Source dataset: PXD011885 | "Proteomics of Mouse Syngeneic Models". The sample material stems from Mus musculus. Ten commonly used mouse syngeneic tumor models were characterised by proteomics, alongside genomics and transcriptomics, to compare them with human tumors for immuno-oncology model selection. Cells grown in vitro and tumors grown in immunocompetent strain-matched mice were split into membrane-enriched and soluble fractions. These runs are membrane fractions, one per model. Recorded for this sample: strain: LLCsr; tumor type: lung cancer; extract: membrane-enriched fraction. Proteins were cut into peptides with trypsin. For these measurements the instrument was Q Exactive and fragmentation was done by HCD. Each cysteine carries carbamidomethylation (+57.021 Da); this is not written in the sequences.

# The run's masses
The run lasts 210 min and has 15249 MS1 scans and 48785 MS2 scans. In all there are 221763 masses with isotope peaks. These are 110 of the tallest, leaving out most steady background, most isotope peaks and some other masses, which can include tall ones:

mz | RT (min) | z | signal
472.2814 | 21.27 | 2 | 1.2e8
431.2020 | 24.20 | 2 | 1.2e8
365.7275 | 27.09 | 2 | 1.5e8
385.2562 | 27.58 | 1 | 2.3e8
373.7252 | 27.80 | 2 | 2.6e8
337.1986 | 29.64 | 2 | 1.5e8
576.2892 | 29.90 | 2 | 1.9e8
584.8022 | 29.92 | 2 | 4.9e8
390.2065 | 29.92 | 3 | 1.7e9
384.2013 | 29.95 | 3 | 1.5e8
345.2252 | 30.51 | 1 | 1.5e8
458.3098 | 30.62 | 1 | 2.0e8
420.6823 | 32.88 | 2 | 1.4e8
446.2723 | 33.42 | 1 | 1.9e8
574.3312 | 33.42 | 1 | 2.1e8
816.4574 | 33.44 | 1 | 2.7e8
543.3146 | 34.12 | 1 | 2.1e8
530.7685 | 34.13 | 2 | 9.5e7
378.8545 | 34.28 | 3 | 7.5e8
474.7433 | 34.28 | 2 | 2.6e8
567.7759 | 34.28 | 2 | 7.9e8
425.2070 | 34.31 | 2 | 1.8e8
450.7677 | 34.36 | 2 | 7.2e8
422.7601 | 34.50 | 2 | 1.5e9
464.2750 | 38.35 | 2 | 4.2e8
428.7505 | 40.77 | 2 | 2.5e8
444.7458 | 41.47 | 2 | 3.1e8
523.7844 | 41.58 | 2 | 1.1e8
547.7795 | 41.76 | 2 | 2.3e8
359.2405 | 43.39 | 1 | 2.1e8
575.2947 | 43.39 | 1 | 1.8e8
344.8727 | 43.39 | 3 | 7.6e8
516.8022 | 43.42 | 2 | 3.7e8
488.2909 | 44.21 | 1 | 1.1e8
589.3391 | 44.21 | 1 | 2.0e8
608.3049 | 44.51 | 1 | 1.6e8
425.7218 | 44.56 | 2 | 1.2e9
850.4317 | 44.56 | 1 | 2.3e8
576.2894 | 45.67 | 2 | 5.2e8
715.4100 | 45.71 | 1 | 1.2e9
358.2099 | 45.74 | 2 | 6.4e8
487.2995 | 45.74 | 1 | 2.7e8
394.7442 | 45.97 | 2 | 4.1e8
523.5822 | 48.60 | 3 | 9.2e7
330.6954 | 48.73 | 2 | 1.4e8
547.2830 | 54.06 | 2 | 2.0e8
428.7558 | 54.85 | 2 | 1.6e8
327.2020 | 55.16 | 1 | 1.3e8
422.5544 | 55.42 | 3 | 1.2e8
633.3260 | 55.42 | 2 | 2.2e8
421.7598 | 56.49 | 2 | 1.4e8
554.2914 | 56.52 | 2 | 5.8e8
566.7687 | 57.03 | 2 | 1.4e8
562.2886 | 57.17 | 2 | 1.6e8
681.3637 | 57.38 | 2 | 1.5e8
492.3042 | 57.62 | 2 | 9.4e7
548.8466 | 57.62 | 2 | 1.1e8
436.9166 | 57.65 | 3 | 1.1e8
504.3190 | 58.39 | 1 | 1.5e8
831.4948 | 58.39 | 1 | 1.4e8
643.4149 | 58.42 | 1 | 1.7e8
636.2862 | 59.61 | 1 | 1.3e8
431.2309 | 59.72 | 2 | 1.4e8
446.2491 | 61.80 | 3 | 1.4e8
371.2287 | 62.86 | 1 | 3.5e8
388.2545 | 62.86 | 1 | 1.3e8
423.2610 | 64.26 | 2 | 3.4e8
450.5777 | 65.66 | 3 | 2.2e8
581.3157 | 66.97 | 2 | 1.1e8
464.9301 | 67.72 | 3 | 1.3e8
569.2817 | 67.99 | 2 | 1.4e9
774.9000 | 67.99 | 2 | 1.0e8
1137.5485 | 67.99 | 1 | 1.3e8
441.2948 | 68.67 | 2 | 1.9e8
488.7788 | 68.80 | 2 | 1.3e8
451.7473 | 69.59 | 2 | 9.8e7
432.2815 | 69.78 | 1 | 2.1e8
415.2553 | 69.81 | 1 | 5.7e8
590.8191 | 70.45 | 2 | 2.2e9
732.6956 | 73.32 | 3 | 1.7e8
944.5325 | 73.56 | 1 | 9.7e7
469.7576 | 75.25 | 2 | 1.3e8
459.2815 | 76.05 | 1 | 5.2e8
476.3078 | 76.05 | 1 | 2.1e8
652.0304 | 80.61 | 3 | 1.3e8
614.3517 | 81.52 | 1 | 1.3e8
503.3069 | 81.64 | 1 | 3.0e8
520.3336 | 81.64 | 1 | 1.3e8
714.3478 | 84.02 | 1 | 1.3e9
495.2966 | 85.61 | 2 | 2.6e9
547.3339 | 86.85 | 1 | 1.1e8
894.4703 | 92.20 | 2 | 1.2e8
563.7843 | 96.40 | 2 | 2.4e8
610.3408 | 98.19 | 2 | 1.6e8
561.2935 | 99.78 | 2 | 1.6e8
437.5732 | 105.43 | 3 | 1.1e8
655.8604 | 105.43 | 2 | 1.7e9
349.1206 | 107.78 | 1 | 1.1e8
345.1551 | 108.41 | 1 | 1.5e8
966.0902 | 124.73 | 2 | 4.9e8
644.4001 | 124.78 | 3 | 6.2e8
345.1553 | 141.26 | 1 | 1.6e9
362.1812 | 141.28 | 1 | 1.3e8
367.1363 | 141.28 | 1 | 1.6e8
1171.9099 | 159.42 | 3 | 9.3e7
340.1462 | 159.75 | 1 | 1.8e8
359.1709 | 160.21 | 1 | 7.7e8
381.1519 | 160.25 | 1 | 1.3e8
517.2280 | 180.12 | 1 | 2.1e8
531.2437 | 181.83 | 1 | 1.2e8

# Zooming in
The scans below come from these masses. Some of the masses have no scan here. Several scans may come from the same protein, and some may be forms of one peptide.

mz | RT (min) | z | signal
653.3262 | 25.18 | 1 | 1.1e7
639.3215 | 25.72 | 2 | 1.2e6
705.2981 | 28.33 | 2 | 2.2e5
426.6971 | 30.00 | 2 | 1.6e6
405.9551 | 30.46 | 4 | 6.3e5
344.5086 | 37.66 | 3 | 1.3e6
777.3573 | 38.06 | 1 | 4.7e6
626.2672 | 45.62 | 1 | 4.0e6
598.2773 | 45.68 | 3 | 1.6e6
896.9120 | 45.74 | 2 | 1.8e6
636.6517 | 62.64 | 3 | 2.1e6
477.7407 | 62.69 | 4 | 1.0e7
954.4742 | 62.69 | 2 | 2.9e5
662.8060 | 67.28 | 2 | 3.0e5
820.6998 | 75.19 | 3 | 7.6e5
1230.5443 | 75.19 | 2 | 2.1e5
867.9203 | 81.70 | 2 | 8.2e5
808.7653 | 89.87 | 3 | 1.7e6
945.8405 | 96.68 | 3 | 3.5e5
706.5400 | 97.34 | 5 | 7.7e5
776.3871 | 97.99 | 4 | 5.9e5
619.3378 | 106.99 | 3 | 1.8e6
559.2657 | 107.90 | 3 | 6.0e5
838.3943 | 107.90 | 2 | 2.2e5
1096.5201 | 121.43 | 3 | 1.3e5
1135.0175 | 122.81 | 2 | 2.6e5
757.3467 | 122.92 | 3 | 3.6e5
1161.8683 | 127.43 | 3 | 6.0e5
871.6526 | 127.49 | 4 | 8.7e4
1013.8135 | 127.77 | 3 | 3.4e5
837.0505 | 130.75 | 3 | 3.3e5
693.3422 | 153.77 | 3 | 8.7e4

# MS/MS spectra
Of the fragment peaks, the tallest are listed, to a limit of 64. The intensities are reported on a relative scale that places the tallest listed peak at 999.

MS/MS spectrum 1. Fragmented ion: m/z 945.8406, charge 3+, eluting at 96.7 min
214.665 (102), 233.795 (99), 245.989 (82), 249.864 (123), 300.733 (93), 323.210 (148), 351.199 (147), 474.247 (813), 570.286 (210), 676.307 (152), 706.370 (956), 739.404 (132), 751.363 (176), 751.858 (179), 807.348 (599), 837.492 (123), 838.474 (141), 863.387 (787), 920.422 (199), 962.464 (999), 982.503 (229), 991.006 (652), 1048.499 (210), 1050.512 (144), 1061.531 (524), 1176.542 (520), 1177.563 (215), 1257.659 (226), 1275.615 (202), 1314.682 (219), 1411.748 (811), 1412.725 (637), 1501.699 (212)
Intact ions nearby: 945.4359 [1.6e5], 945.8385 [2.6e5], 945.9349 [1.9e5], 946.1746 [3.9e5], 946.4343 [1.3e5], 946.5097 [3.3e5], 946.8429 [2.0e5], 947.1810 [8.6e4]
Rank 1: LVNTLNTVPSLGQSPGPVVVSNNSSAQR
Conf.: probable
Annotation: 570.29 internal PSLGQS; 706.37 y14++; 739.40 b7-NH3+; 837.49 b8-H2O+; 838.47 b8-NH3+; 863.39 y8+; 962.46 y9+; 982.50 y20-NH3++; 991.01 y20++; 1061.53 y10+; 1257.66 y12+; 1314.68 y13+; 1411.75 y14+

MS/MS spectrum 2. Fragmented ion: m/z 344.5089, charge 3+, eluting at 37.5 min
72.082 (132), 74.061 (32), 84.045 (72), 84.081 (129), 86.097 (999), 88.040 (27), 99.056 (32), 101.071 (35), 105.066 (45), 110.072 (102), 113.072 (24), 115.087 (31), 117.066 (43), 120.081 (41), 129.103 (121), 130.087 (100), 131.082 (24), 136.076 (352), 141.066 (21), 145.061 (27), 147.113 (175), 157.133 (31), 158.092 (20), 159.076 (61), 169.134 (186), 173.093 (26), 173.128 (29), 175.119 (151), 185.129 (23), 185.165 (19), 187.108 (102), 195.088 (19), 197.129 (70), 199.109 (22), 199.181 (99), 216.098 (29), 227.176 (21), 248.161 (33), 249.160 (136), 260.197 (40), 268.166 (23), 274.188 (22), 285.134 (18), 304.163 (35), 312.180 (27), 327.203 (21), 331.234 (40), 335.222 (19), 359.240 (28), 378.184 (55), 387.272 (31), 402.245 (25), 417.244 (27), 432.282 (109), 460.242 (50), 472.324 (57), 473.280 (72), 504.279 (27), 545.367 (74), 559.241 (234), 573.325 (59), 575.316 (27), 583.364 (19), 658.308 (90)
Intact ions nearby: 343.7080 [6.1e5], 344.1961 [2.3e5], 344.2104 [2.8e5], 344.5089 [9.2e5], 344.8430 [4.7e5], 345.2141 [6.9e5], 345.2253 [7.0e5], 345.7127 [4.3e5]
Rank 1: LYPVSCHR
Conf.: confident
Annotation: 72.08 Imm-V; 86.10 Imm-L/I; 110.07 Imm-H; 136.08 Imm-Y; 158.09 y1-NH3+; 169.13 internal PV-CO; 175.12 y1+; 187.11 internal VS; 197.13 internal PV; 249.16 a2+; 312.18 y2+; 378.18 y6++; 473.28 b4+; 559.24 y4+; 658.31 y5+

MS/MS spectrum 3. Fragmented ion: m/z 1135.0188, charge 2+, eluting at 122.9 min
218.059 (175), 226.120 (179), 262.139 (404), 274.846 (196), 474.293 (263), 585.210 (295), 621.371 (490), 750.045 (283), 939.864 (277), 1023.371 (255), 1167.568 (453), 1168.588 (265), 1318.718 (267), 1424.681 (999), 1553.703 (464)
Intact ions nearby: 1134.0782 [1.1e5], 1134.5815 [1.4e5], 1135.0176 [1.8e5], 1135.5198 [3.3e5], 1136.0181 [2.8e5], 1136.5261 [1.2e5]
Rank 1: EASAEDLEDAACDSALFVIDK
Conf.: probable
Annotation: 262.14 y2+; 474.29 y4+; 585.21 b6-H2O+; 621.37 y5+; 1167.57 y10+; 1424.68 y13+; 1553.70 y14+

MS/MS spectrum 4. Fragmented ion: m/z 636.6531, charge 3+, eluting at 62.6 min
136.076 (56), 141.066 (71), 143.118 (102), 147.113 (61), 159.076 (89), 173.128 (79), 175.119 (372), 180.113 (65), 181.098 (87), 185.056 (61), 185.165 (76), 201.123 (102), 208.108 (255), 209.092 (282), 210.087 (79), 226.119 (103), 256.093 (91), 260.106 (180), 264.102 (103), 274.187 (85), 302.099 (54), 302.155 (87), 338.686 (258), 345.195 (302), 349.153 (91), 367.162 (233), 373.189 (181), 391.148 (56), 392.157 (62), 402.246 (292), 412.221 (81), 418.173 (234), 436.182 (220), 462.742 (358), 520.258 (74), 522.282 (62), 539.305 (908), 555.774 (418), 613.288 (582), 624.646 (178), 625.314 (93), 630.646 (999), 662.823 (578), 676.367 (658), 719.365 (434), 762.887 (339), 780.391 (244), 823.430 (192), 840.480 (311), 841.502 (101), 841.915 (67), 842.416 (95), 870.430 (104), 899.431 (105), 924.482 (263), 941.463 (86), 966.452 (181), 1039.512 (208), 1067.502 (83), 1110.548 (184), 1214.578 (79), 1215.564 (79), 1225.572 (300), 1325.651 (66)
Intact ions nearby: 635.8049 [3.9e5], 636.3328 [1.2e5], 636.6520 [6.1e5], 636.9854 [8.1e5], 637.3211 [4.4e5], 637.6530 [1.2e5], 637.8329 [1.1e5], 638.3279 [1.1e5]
Rank 1: QPGTSLVDADTFHHQVR
Conf.: confident
Annotation: 141.07 internal GT-H2O; 159.08 internal GT; 173.13 internal SL-CO; 175.12 y1+; 201.12 internal SL; 208.11 b2-H2O+; 209.09 b2-NH3+; 226.12 b2+; 274.19 y2+; 302.10 internal DAD; 338.69 y5++; 367.16 b4-NH3+; 402.25 y3+; 412.22 y6++; 462.74 y7++; 520.26 y8++; 522.28 y4-NH3+; 539.31 y4+; 555.77 y9++; 613.29 y10++; 630.65 p-H2O+++; 662.82 y11++; 676.37 y5+; 719.37 y12++; 762.89 y13++; 780.39 b8-H2O+; 823.43 y6+; 841.92 y15++; 842.42 y15++ 13C; 924.48 y7+; 966.45 b10-H2O+; 1039.51 y8+; 1067.50 b11-H2O+; 1110.55 y9+; 1214.58 b12-H2O+; 1215.56 b12-NH3+; 1225.57 y10+

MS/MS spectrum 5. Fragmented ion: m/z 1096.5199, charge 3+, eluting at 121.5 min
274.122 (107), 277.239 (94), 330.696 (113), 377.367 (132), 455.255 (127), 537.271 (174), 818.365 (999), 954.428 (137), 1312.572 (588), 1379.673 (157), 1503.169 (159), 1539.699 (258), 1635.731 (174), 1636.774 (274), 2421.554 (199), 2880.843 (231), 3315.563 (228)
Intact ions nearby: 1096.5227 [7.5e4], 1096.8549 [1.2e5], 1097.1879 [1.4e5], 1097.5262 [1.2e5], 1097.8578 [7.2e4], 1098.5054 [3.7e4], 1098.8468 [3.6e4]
Rank 1: LCPPVSGQAAMDIVVNPPEPGEESFEQFSR
Conf.: possible
Annotation: 274.12 b2+; 537.27 y4+; 818.37 y14++; 1312.57 y11+; 1635.73 y14+

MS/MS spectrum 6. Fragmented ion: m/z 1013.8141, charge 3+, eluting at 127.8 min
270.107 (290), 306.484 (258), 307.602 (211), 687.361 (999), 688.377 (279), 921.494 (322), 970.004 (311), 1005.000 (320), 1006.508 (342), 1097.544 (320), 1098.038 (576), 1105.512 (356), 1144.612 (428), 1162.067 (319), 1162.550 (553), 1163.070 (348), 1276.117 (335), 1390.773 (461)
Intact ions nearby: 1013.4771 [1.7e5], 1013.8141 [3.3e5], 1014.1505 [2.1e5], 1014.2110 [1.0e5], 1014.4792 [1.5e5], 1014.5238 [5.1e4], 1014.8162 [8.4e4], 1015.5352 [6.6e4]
Rank 1: EASAEDLEDAACDSALFVIDKTPGLSADK via the M+1 peak
Conf.: possible
Annotation: 270.11 b3-H2O+; 687.36 y7+; 1097.54 y21++; 1098.04 y21++ 13C; 1144.61 y11+; 1162.07 y22++; 1276.12 y24++; 1390.77 y13+

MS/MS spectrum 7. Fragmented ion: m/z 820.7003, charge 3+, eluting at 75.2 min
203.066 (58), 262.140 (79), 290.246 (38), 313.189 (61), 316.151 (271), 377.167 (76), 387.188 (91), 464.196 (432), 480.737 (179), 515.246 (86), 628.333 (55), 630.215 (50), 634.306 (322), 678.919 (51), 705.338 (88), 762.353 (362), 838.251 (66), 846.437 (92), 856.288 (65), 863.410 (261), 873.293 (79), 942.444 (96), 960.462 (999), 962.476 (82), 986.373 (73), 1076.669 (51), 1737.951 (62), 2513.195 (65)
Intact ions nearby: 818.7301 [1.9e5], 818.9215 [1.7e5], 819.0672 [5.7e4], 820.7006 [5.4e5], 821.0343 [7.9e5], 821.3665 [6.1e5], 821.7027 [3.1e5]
Rank 1: SDLAQLGGGGGGGDDNEPTGAGISDDK
Conf.: confident
Annotation: 203.07 b2+; 262.14 y2+; 313.19 internal LAQ; 316.15 b3+; 377.17 y3+; 387.19 b4+; 464.20 y4+; 480.74 y10++; 515.25 b5+; 628.33 b6+; 634.31 y6+; 705.34 y7+; 762.35 y8+; 863.41 y9+; 942.44 y10-H2O+; 960.46 y10+

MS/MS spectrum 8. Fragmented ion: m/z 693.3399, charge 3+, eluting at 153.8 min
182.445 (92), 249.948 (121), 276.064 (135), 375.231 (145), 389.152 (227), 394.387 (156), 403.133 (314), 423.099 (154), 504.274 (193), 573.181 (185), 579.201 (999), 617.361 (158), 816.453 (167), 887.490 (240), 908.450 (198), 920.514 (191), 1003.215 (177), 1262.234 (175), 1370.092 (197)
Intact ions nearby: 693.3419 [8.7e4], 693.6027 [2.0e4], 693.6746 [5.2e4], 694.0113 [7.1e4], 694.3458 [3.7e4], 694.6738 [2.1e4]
Rank 1: DCIIVGGMDMVAQALELSR
Conf.: probable
Annotation: 276.06 b2+; 375.23 y3+; 389.15 b3+; 504.27 y4+; 617.36 y5+; 816.45 y7+; 887.49 y8+

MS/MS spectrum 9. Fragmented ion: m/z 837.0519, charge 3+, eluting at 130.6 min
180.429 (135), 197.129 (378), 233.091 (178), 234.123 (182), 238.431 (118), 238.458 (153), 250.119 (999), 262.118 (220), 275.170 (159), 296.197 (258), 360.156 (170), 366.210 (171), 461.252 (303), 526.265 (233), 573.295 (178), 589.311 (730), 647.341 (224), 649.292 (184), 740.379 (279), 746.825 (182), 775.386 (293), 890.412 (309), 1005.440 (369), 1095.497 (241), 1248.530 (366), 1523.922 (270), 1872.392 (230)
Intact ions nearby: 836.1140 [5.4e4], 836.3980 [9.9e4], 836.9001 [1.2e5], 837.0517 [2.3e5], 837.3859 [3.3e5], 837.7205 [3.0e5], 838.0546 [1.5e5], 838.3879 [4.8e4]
Rank 1: NYPVVSIEDPFDQDDWGAWQK
Conf.: probable
Annotation: 197.13 internal PV; 250.12 a2+; 275.17 y2+; 296.20 internal PVV; 360.16 internal DPF; 461.25 y3+; 589.31 y5+; 746.83 y12++; 775.39 y6+; 890.41 y7+; 1005.44 y8+; 1248.53 y10+

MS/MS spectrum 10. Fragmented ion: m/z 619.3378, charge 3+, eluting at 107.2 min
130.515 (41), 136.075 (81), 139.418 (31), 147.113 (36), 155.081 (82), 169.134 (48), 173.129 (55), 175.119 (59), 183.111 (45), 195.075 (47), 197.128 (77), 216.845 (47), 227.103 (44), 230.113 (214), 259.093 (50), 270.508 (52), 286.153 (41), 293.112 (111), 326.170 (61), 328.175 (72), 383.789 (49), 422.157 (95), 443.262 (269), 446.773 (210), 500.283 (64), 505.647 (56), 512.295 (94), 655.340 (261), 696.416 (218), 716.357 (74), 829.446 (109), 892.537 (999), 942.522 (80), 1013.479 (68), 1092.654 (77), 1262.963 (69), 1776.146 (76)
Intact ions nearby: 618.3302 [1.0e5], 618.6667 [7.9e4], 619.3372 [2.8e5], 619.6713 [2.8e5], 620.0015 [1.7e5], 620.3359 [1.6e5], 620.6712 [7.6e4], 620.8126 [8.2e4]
Rank 1: TQYEEISIPVALLSHR
Conf.: probable
Annotation: 136.08 Imm-Y; 169.13 internal PV-CO; 175.12 y1+; 197.13 internal PV; 230.11 b2+; 259.09 internal EE; 293.11 internal YE; 422.16 internal YEE; 446.77 y8++; 512.30 y4+; 696.42 y6+; 892.54 y8+; 1092.65 y10+

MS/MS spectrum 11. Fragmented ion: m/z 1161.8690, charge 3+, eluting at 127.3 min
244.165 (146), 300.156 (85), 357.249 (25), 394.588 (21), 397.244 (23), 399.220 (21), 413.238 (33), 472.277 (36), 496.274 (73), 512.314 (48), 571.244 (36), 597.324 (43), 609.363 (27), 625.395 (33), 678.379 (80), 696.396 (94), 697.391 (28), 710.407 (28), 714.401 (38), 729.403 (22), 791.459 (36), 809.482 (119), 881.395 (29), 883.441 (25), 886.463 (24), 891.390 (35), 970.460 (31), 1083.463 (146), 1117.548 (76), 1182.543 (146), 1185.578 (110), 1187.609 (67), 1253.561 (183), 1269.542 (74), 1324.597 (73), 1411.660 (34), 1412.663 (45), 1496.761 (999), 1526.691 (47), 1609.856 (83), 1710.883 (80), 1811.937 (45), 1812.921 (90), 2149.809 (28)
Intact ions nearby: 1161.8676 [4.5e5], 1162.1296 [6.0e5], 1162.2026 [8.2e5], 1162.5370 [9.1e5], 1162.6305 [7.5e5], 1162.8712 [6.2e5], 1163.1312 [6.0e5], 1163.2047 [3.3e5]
Rank 1: LLPPNSSSSSFSYQFSDLDSAAVDSDMYDLPK
Conf.: probable
Annotation: 244.17 y2+; 357.25 y3+; 472.28 y4+; 881.40 y7+; 883.44 b9+; 1083.46 y9+; 1117.55 b11+; 1182.54 y10+; 1253.56 y11+; 1324.60 y12+; 1411.66 y13+; 1412.66 y13+ 13C; 1526.69 y14+
Likely also present: LGEIVTTIPTIGFNVETVEYK (2+), giving 300.16 b3+; 413.24 b4+; 714.40 b7+; 1185.58 y10+; 1496.76 y13+; 1710.88 y15+; 1811.94 y16+

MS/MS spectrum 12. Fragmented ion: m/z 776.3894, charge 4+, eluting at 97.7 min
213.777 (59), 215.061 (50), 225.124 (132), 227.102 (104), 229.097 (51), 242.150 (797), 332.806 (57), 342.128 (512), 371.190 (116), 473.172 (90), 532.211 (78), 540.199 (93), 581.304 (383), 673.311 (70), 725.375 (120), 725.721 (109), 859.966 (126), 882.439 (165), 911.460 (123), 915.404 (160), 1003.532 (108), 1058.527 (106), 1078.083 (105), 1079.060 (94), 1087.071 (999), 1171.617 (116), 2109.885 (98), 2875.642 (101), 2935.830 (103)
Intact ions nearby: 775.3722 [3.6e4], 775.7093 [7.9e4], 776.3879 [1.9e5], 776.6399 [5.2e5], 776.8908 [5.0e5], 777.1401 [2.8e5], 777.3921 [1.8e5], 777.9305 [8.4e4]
Rank 1: LQESPEDMPAGQTPHTIVLFAHNDLVDK
Conf.: probable
Annotation: 225.12 b2-NH3+; 227.10 internal PE; 242.15 b2+; 342.13 internal PED; 371.19 b3+; 473.17 internal PEDM; 859.97 y15++; 882.44 y24+++; 911.46 y8+; 1058.53 y9+; 1087.07 y20++; 1171.62 y10+

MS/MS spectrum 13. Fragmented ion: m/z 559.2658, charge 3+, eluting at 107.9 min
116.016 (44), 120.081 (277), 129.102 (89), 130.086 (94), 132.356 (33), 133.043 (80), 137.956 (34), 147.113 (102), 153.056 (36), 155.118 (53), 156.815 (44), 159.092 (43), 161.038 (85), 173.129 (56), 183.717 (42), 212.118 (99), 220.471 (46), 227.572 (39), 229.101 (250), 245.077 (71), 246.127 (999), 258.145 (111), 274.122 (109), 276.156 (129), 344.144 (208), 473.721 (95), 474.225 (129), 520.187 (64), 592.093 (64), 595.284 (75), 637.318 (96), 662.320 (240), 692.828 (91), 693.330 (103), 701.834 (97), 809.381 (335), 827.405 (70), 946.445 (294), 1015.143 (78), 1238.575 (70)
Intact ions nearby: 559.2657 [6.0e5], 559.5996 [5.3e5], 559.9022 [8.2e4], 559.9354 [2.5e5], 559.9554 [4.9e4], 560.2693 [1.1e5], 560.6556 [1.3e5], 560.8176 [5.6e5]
Rank 1: CIEDVIHFAWEEK
Conf.: confident
Annotation: 120.08 Imm-F; 129.10 y1-H2O+; 130.09 y1-NH3+; 133.04 a1+; 147.11 y1+; 159.09 Imm-W; 245.08 internal ED; 246.13 a2+; 258.15 y2-H2O+; 274.12 b2+; 276.16 y2+; 344.14 internal EDV; 473.72 y7++; 637.32 y10++; 662.32 y5+; 692.83 y11-H2O++; 693.33 y11-NH3++; 701.83 y11++; 809.38 y6+; 946.45 y7+

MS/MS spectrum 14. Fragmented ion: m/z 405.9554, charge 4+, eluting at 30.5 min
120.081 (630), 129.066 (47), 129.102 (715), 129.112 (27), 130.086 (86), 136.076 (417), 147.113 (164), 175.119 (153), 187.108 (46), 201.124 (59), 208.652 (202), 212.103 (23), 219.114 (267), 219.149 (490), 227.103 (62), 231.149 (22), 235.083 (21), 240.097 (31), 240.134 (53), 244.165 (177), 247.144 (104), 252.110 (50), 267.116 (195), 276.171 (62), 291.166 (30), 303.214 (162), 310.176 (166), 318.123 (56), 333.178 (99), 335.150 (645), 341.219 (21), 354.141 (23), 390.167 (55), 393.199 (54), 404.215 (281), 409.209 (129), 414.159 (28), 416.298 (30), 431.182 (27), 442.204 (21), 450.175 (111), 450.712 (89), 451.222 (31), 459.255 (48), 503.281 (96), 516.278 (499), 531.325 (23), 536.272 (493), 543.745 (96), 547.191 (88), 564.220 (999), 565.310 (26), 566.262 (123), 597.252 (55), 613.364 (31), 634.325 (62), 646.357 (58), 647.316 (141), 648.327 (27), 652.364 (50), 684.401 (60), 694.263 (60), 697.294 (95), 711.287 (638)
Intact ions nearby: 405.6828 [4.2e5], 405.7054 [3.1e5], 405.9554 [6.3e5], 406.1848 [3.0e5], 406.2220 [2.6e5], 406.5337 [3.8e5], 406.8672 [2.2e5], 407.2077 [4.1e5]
Rank 1: no reliable match

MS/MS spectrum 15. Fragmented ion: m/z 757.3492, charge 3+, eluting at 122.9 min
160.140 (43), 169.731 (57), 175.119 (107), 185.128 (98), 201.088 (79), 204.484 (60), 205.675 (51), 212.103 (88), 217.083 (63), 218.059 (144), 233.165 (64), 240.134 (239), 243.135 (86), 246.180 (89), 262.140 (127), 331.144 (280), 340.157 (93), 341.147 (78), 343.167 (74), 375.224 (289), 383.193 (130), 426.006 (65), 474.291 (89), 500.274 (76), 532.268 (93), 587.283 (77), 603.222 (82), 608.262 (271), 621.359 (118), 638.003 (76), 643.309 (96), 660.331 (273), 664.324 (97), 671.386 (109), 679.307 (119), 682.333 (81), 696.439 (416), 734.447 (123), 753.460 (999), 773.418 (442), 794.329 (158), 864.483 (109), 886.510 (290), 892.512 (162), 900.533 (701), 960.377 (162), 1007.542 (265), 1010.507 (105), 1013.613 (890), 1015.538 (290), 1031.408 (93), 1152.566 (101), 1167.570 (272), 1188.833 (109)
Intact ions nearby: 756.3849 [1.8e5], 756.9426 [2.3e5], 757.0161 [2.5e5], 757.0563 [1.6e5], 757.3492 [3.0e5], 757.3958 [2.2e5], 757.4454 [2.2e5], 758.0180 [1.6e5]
Rank 1: EASAEDLEDAACDSALFVIDK via the M+1 peak
Conf.: confident
Annotation: 201.09 b2+; 262.14 y2+; 341.15 b4-H2O+; 375.22 y3+; 474.29 y4+; 603.22 b6+; 621.36 y5+; 734.45 y6+; 892.51 y8+; 960.38 b9+; 1007.54 y9+; 1031.41 b10+; 1167.57 y10+

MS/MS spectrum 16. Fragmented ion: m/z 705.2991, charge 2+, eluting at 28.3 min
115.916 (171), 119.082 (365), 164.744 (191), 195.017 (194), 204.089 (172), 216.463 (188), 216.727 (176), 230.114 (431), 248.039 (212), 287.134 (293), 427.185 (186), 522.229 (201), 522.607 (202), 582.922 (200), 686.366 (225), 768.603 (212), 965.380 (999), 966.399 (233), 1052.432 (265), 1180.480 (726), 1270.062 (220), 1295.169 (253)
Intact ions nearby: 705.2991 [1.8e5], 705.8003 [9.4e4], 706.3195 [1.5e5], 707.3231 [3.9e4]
Rank 1: TQGASPEDTCSEK
Conf.: probable
Annotation: 230.11 b2+; 287.13 b3+; 965.38 y8+; 1052.43 y9+; 1180.48 y11+

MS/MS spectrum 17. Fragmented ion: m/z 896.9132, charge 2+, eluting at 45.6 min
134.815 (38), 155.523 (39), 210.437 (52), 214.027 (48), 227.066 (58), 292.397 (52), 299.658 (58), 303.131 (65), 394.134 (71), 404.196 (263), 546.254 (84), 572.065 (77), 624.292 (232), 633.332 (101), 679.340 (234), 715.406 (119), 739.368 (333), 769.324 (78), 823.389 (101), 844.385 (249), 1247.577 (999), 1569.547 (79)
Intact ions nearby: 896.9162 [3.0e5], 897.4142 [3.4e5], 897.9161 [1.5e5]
Rank 1: SSQSGVPLECDTKPCK
Conf.: probable
Annotation: 303.13 b3+; 404.20 y3+; 546.25 b6+; 624.29 y10++; 633.33 y5+; 739.37 b8-NH3+; 844.39 y15-H2O++; 1247.58 y10+

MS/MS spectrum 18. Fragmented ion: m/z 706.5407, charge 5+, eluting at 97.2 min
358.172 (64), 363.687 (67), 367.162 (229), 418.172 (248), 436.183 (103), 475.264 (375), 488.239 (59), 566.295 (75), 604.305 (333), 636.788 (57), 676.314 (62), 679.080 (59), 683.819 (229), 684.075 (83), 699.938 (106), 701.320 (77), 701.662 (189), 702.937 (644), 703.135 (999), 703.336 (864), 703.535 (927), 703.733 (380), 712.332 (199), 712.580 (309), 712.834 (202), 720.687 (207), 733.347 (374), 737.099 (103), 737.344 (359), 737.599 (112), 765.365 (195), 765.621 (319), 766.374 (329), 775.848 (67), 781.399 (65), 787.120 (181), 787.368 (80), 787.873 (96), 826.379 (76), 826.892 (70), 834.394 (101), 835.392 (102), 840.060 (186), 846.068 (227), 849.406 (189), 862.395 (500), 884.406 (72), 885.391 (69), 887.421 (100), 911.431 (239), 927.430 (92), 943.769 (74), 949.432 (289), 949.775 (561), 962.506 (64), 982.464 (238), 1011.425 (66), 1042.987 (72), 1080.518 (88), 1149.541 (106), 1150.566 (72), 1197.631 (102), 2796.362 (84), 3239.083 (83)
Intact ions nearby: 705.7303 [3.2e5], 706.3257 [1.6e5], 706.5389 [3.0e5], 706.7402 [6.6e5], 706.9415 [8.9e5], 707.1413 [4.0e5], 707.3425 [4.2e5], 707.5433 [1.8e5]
Rank 1: QPGTSLVDADTFHHQVRDDIFSSLEEEGKDR
Conf.: probable
Annotation: 358.17 y6-H2O++; 367.16 b4-NH3+; 475.26 y4+; 488.24 y8++; 566.30 b6-H2O+; 604.31 y5+; 676.31 b13-H2O++; 702.94 p-H2O^5; 703.14 p-NH3^5; 703.34 p-NH3^5 13C; 703.54 p-NH3^5 13C2; 703.73 p-NH3^5 13C3; 720.69 y18+++; 733.35 y6+; 766.37 y19+++; 862.40 y7+; 887.42 y22+++; 949.43 y24+++; 982.46 y25+++; 1080.52 y18++; 1149.54 y10+; 2796.36 b25+

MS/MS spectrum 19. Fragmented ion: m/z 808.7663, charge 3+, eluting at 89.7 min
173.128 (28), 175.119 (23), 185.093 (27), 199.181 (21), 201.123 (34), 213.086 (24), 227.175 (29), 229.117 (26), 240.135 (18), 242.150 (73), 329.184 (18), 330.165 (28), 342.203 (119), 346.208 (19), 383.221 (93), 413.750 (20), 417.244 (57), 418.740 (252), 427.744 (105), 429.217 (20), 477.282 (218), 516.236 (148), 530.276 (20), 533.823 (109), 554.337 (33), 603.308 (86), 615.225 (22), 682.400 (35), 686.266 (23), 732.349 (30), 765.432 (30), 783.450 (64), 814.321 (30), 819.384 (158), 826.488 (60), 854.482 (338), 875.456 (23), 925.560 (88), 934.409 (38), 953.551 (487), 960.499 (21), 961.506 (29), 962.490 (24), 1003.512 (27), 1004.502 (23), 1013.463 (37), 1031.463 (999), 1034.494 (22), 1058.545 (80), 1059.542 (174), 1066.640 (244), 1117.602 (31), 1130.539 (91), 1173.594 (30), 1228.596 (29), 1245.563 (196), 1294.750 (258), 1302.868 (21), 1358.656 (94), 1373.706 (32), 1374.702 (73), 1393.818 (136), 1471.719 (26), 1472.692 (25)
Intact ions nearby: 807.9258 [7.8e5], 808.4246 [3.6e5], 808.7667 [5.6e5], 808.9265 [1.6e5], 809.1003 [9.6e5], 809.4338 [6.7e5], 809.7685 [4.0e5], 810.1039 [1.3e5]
Rank 1: RLVGQGATAVLLDVPDSEGEAQAK
Conf.: confident
Annotation: 185.09 internal PD-CO; 199.18 internal LL-CO; 201.12 y2-NH3+; 213.09 internal PD; 227.18 internal LL; 229.12 internal LD; 329.18 y3-NH3+; 342.20 internal LLD; 346.21 y3+; 383.22 b8-H2O++; 417.24 y4+; 418.74 b9-H2O++; 427.74 b9++; 477.28 b10++; 516.24 y10++; 533.82 b11++; 554.34 b5+; 603.31 y6+; 615.23 internal PDSEGE; 682.40 b7+; 732.35 y7+; 765.43 b8-H2O+; 783.45 b8+; 819.38 y8+; 826.49 a9+; 854.48 b9+; 925.56 a10+; 934.41 y9+; 953.55 b10+; 1013.46 y10-H2O+; 1031.46 y10+; 1066.64 b11+; 1130.54 y11+; 1245.56 y12+; 1294.75 b13+; 1358.66 y13+; 1393.82 b14+; 1471.72 y14+

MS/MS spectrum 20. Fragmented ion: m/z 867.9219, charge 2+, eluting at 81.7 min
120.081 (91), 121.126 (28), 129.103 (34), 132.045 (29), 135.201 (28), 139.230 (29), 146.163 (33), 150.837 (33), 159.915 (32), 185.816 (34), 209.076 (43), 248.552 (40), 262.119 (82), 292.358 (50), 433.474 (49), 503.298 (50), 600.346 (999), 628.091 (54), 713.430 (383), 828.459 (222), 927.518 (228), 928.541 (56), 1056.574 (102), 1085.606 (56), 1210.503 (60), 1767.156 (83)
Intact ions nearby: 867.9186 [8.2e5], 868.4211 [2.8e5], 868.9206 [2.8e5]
Rank 1: FNSDTNEVDIPLNTR
Conf.: confident
Annotation: 120.08 Imm-F; 262.12 b2+; 503.30 y4+; 600.35 y5+; 713.43 y6+; 828.46 y7+; 927.52 y8+; 1056.57 y9+

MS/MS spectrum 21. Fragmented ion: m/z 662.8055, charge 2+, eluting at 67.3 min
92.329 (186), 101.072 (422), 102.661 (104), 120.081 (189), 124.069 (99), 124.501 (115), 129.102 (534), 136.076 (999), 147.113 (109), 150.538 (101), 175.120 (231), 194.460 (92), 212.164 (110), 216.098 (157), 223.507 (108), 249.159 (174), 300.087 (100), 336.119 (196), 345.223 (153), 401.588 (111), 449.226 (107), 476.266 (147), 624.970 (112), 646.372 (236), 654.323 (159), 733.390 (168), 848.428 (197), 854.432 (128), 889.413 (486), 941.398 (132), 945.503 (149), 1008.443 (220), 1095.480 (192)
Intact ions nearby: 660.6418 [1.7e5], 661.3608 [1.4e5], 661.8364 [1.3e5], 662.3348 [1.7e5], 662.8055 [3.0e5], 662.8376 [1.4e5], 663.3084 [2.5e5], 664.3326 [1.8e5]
Rank 1: AGTSCDSGIMGLR
Conf.: confident
Annotation: 101.07 a2+; 175.12 y1+; 345.22 y3+; 476.27 y4+; 646.37 y6+; 733.39 y7+; 848.43 y8+; 1008.44 y9+; 1095.48 y10+

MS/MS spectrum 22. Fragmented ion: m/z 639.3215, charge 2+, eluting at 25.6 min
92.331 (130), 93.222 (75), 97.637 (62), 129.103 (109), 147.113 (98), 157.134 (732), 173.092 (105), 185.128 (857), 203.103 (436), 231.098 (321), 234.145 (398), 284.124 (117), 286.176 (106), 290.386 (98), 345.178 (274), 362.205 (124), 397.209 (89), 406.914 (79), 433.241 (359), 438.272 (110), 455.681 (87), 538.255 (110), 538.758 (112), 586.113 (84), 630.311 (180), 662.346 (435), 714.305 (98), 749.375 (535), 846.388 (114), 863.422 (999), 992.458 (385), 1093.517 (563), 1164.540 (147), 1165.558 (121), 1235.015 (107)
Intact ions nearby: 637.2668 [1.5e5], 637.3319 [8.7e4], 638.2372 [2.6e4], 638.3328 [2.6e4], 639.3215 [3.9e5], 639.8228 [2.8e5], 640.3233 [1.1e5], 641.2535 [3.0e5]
Rank 1: IATENSTQAQSK
Conf.: confident
Annotation: 129.10 y1-H2O+; 147.11 y1+; 157.13 a2+; 173.09 internal AT; 185.13 b2+; 203.10 internal TE-CO; 231.10 internal TE; 234.15 y2+; 286.18 b3+; 345.18 y3-NH3+; 362.21 y3+; 397.21 b4-H2O+; 433.24 y4+; 538.26 y10-H2O++; 538.76 y10-H2O++ 13C; 630.31 p-H2O++; 662.35 y6+; 749.38 y7+; 846.39 y8-NH3+; 863.42 y8+; 992.46 y9+; 1093.52 y10+; 1164.54 y11+

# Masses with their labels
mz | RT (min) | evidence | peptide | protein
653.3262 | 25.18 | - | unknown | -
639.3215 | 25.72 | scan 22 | IATENSTQAQSK | Isg20l2
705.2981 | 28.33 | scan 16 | TQGASPEDTCSEK | Tmem131l
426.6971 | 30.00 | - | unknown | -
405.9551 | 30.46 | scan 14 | unknown | -
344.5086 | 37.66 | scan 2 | LYPVSCHR | Mfge8
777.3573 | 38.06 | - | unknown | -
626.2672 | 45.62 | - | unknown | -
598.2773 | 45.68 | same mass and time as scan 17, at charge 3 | SSQSGVPLECDTKPCK | Dnttip2
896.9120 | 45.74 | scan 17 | SSQSGVPLECDTKPCK | Dnttip2
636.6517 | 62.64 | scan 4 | QPGTSLVDADTFHHQVR | Emd
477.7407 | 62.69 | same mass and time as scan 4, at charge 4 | QPGTSLVDADTFHHQVR | Emd
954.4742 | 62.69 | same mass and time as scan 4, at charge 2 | QPGTSLVDADTFHHQVR | Emd
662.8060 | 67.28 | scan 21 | AGTSCDSGIMGLR | Tmem131l
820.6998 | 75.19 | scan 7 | SDLAQLGGGGGGGDDNEPTGAGISDDK | Dnttip2
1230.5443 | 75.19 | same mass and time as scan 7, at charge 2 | SDLAQLGGGGGGGDDNEPTGAGISDDK | Dnttip2
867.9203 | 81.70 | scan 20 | FNSDTNEVDIPLNTR | Bmpr1a
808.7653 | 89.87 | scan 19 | RLVGQGATAVLLDVPDSEGEAQAK | Hsd17b10
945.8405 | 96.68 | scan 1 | LVNTLNTVPSLGQSPGPVVVSNNSSAQR | Pogz
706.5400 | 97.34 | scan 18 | QPGTSLVDADTFHHQVRDDIFSSLEEEGKDR | Emd
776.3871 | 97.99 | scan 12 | LQESPEDMPAGQTPHTIVLFAHNDLVDK | Mcm4
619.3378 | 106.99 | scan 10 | TQYEEISIPVALLSHR | Sppl2b
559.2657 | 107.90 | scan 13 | CIEDVIHFAWEEK | Gpt2
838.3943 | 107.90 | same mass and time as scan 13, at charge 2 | CIEDVIHFAWEEK | Gpt2
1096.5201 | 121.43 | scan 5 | LCPPVSGQAAMDIVVNPPEPGEESFEQFSR (uncertain) | Gpt2, if the peptide is right
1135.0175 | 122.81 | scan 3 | EASAEDLEDAACDSALFVIDK | Dnttip2
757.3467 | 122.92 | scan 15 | EASAEDLEDAACDSALFVIDK via the M+1 peak | Dnttip2
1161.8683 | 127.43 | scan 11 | LLPPNSSSSSFSYQFSDLDSAAVDSDMYDLPK | Emd
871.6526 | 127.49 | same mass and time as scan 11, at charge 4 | LLPPNSSSSSFSYQFSDLDSAAVDSDMYDLPK | Emd
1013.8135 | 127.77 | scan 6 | EASAEDLEDAACDSALFVIDKTPGLSADK via the M+1 peak (uncertain) | Dnttip2, if the peptide is right
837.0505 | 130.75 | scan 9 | NYPVVSIEDPFDQDDWGAWQK | Eno1
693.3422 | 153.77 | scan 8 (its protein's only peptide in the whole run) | DCIIVGGMDMVAQALELSR | Ddx49 (rests on one peptide)

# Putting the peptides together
- Scans 3, 7, 15 and 17: 3 peptides of Deoxynucleotidyltransferase terminal-interacting protein 2 (Dnttip2, Q8R2M2). These scans cover residues 386-428 and 474-494 of its 758 residues. Scan 6 may belong here too.
- Scans 4, 11 and 18: 3 peptides of Emerin (Emd, O08579). These scans cover residues 48-79 and 120-150 of its 259 residues.
- Scans 16 and 21: 2 peptides of Transmembrane protein 131-like (Tmem131l, Q3U3D7). These scans cover residues 354-366 and 1167-1179 of its 1597 residues.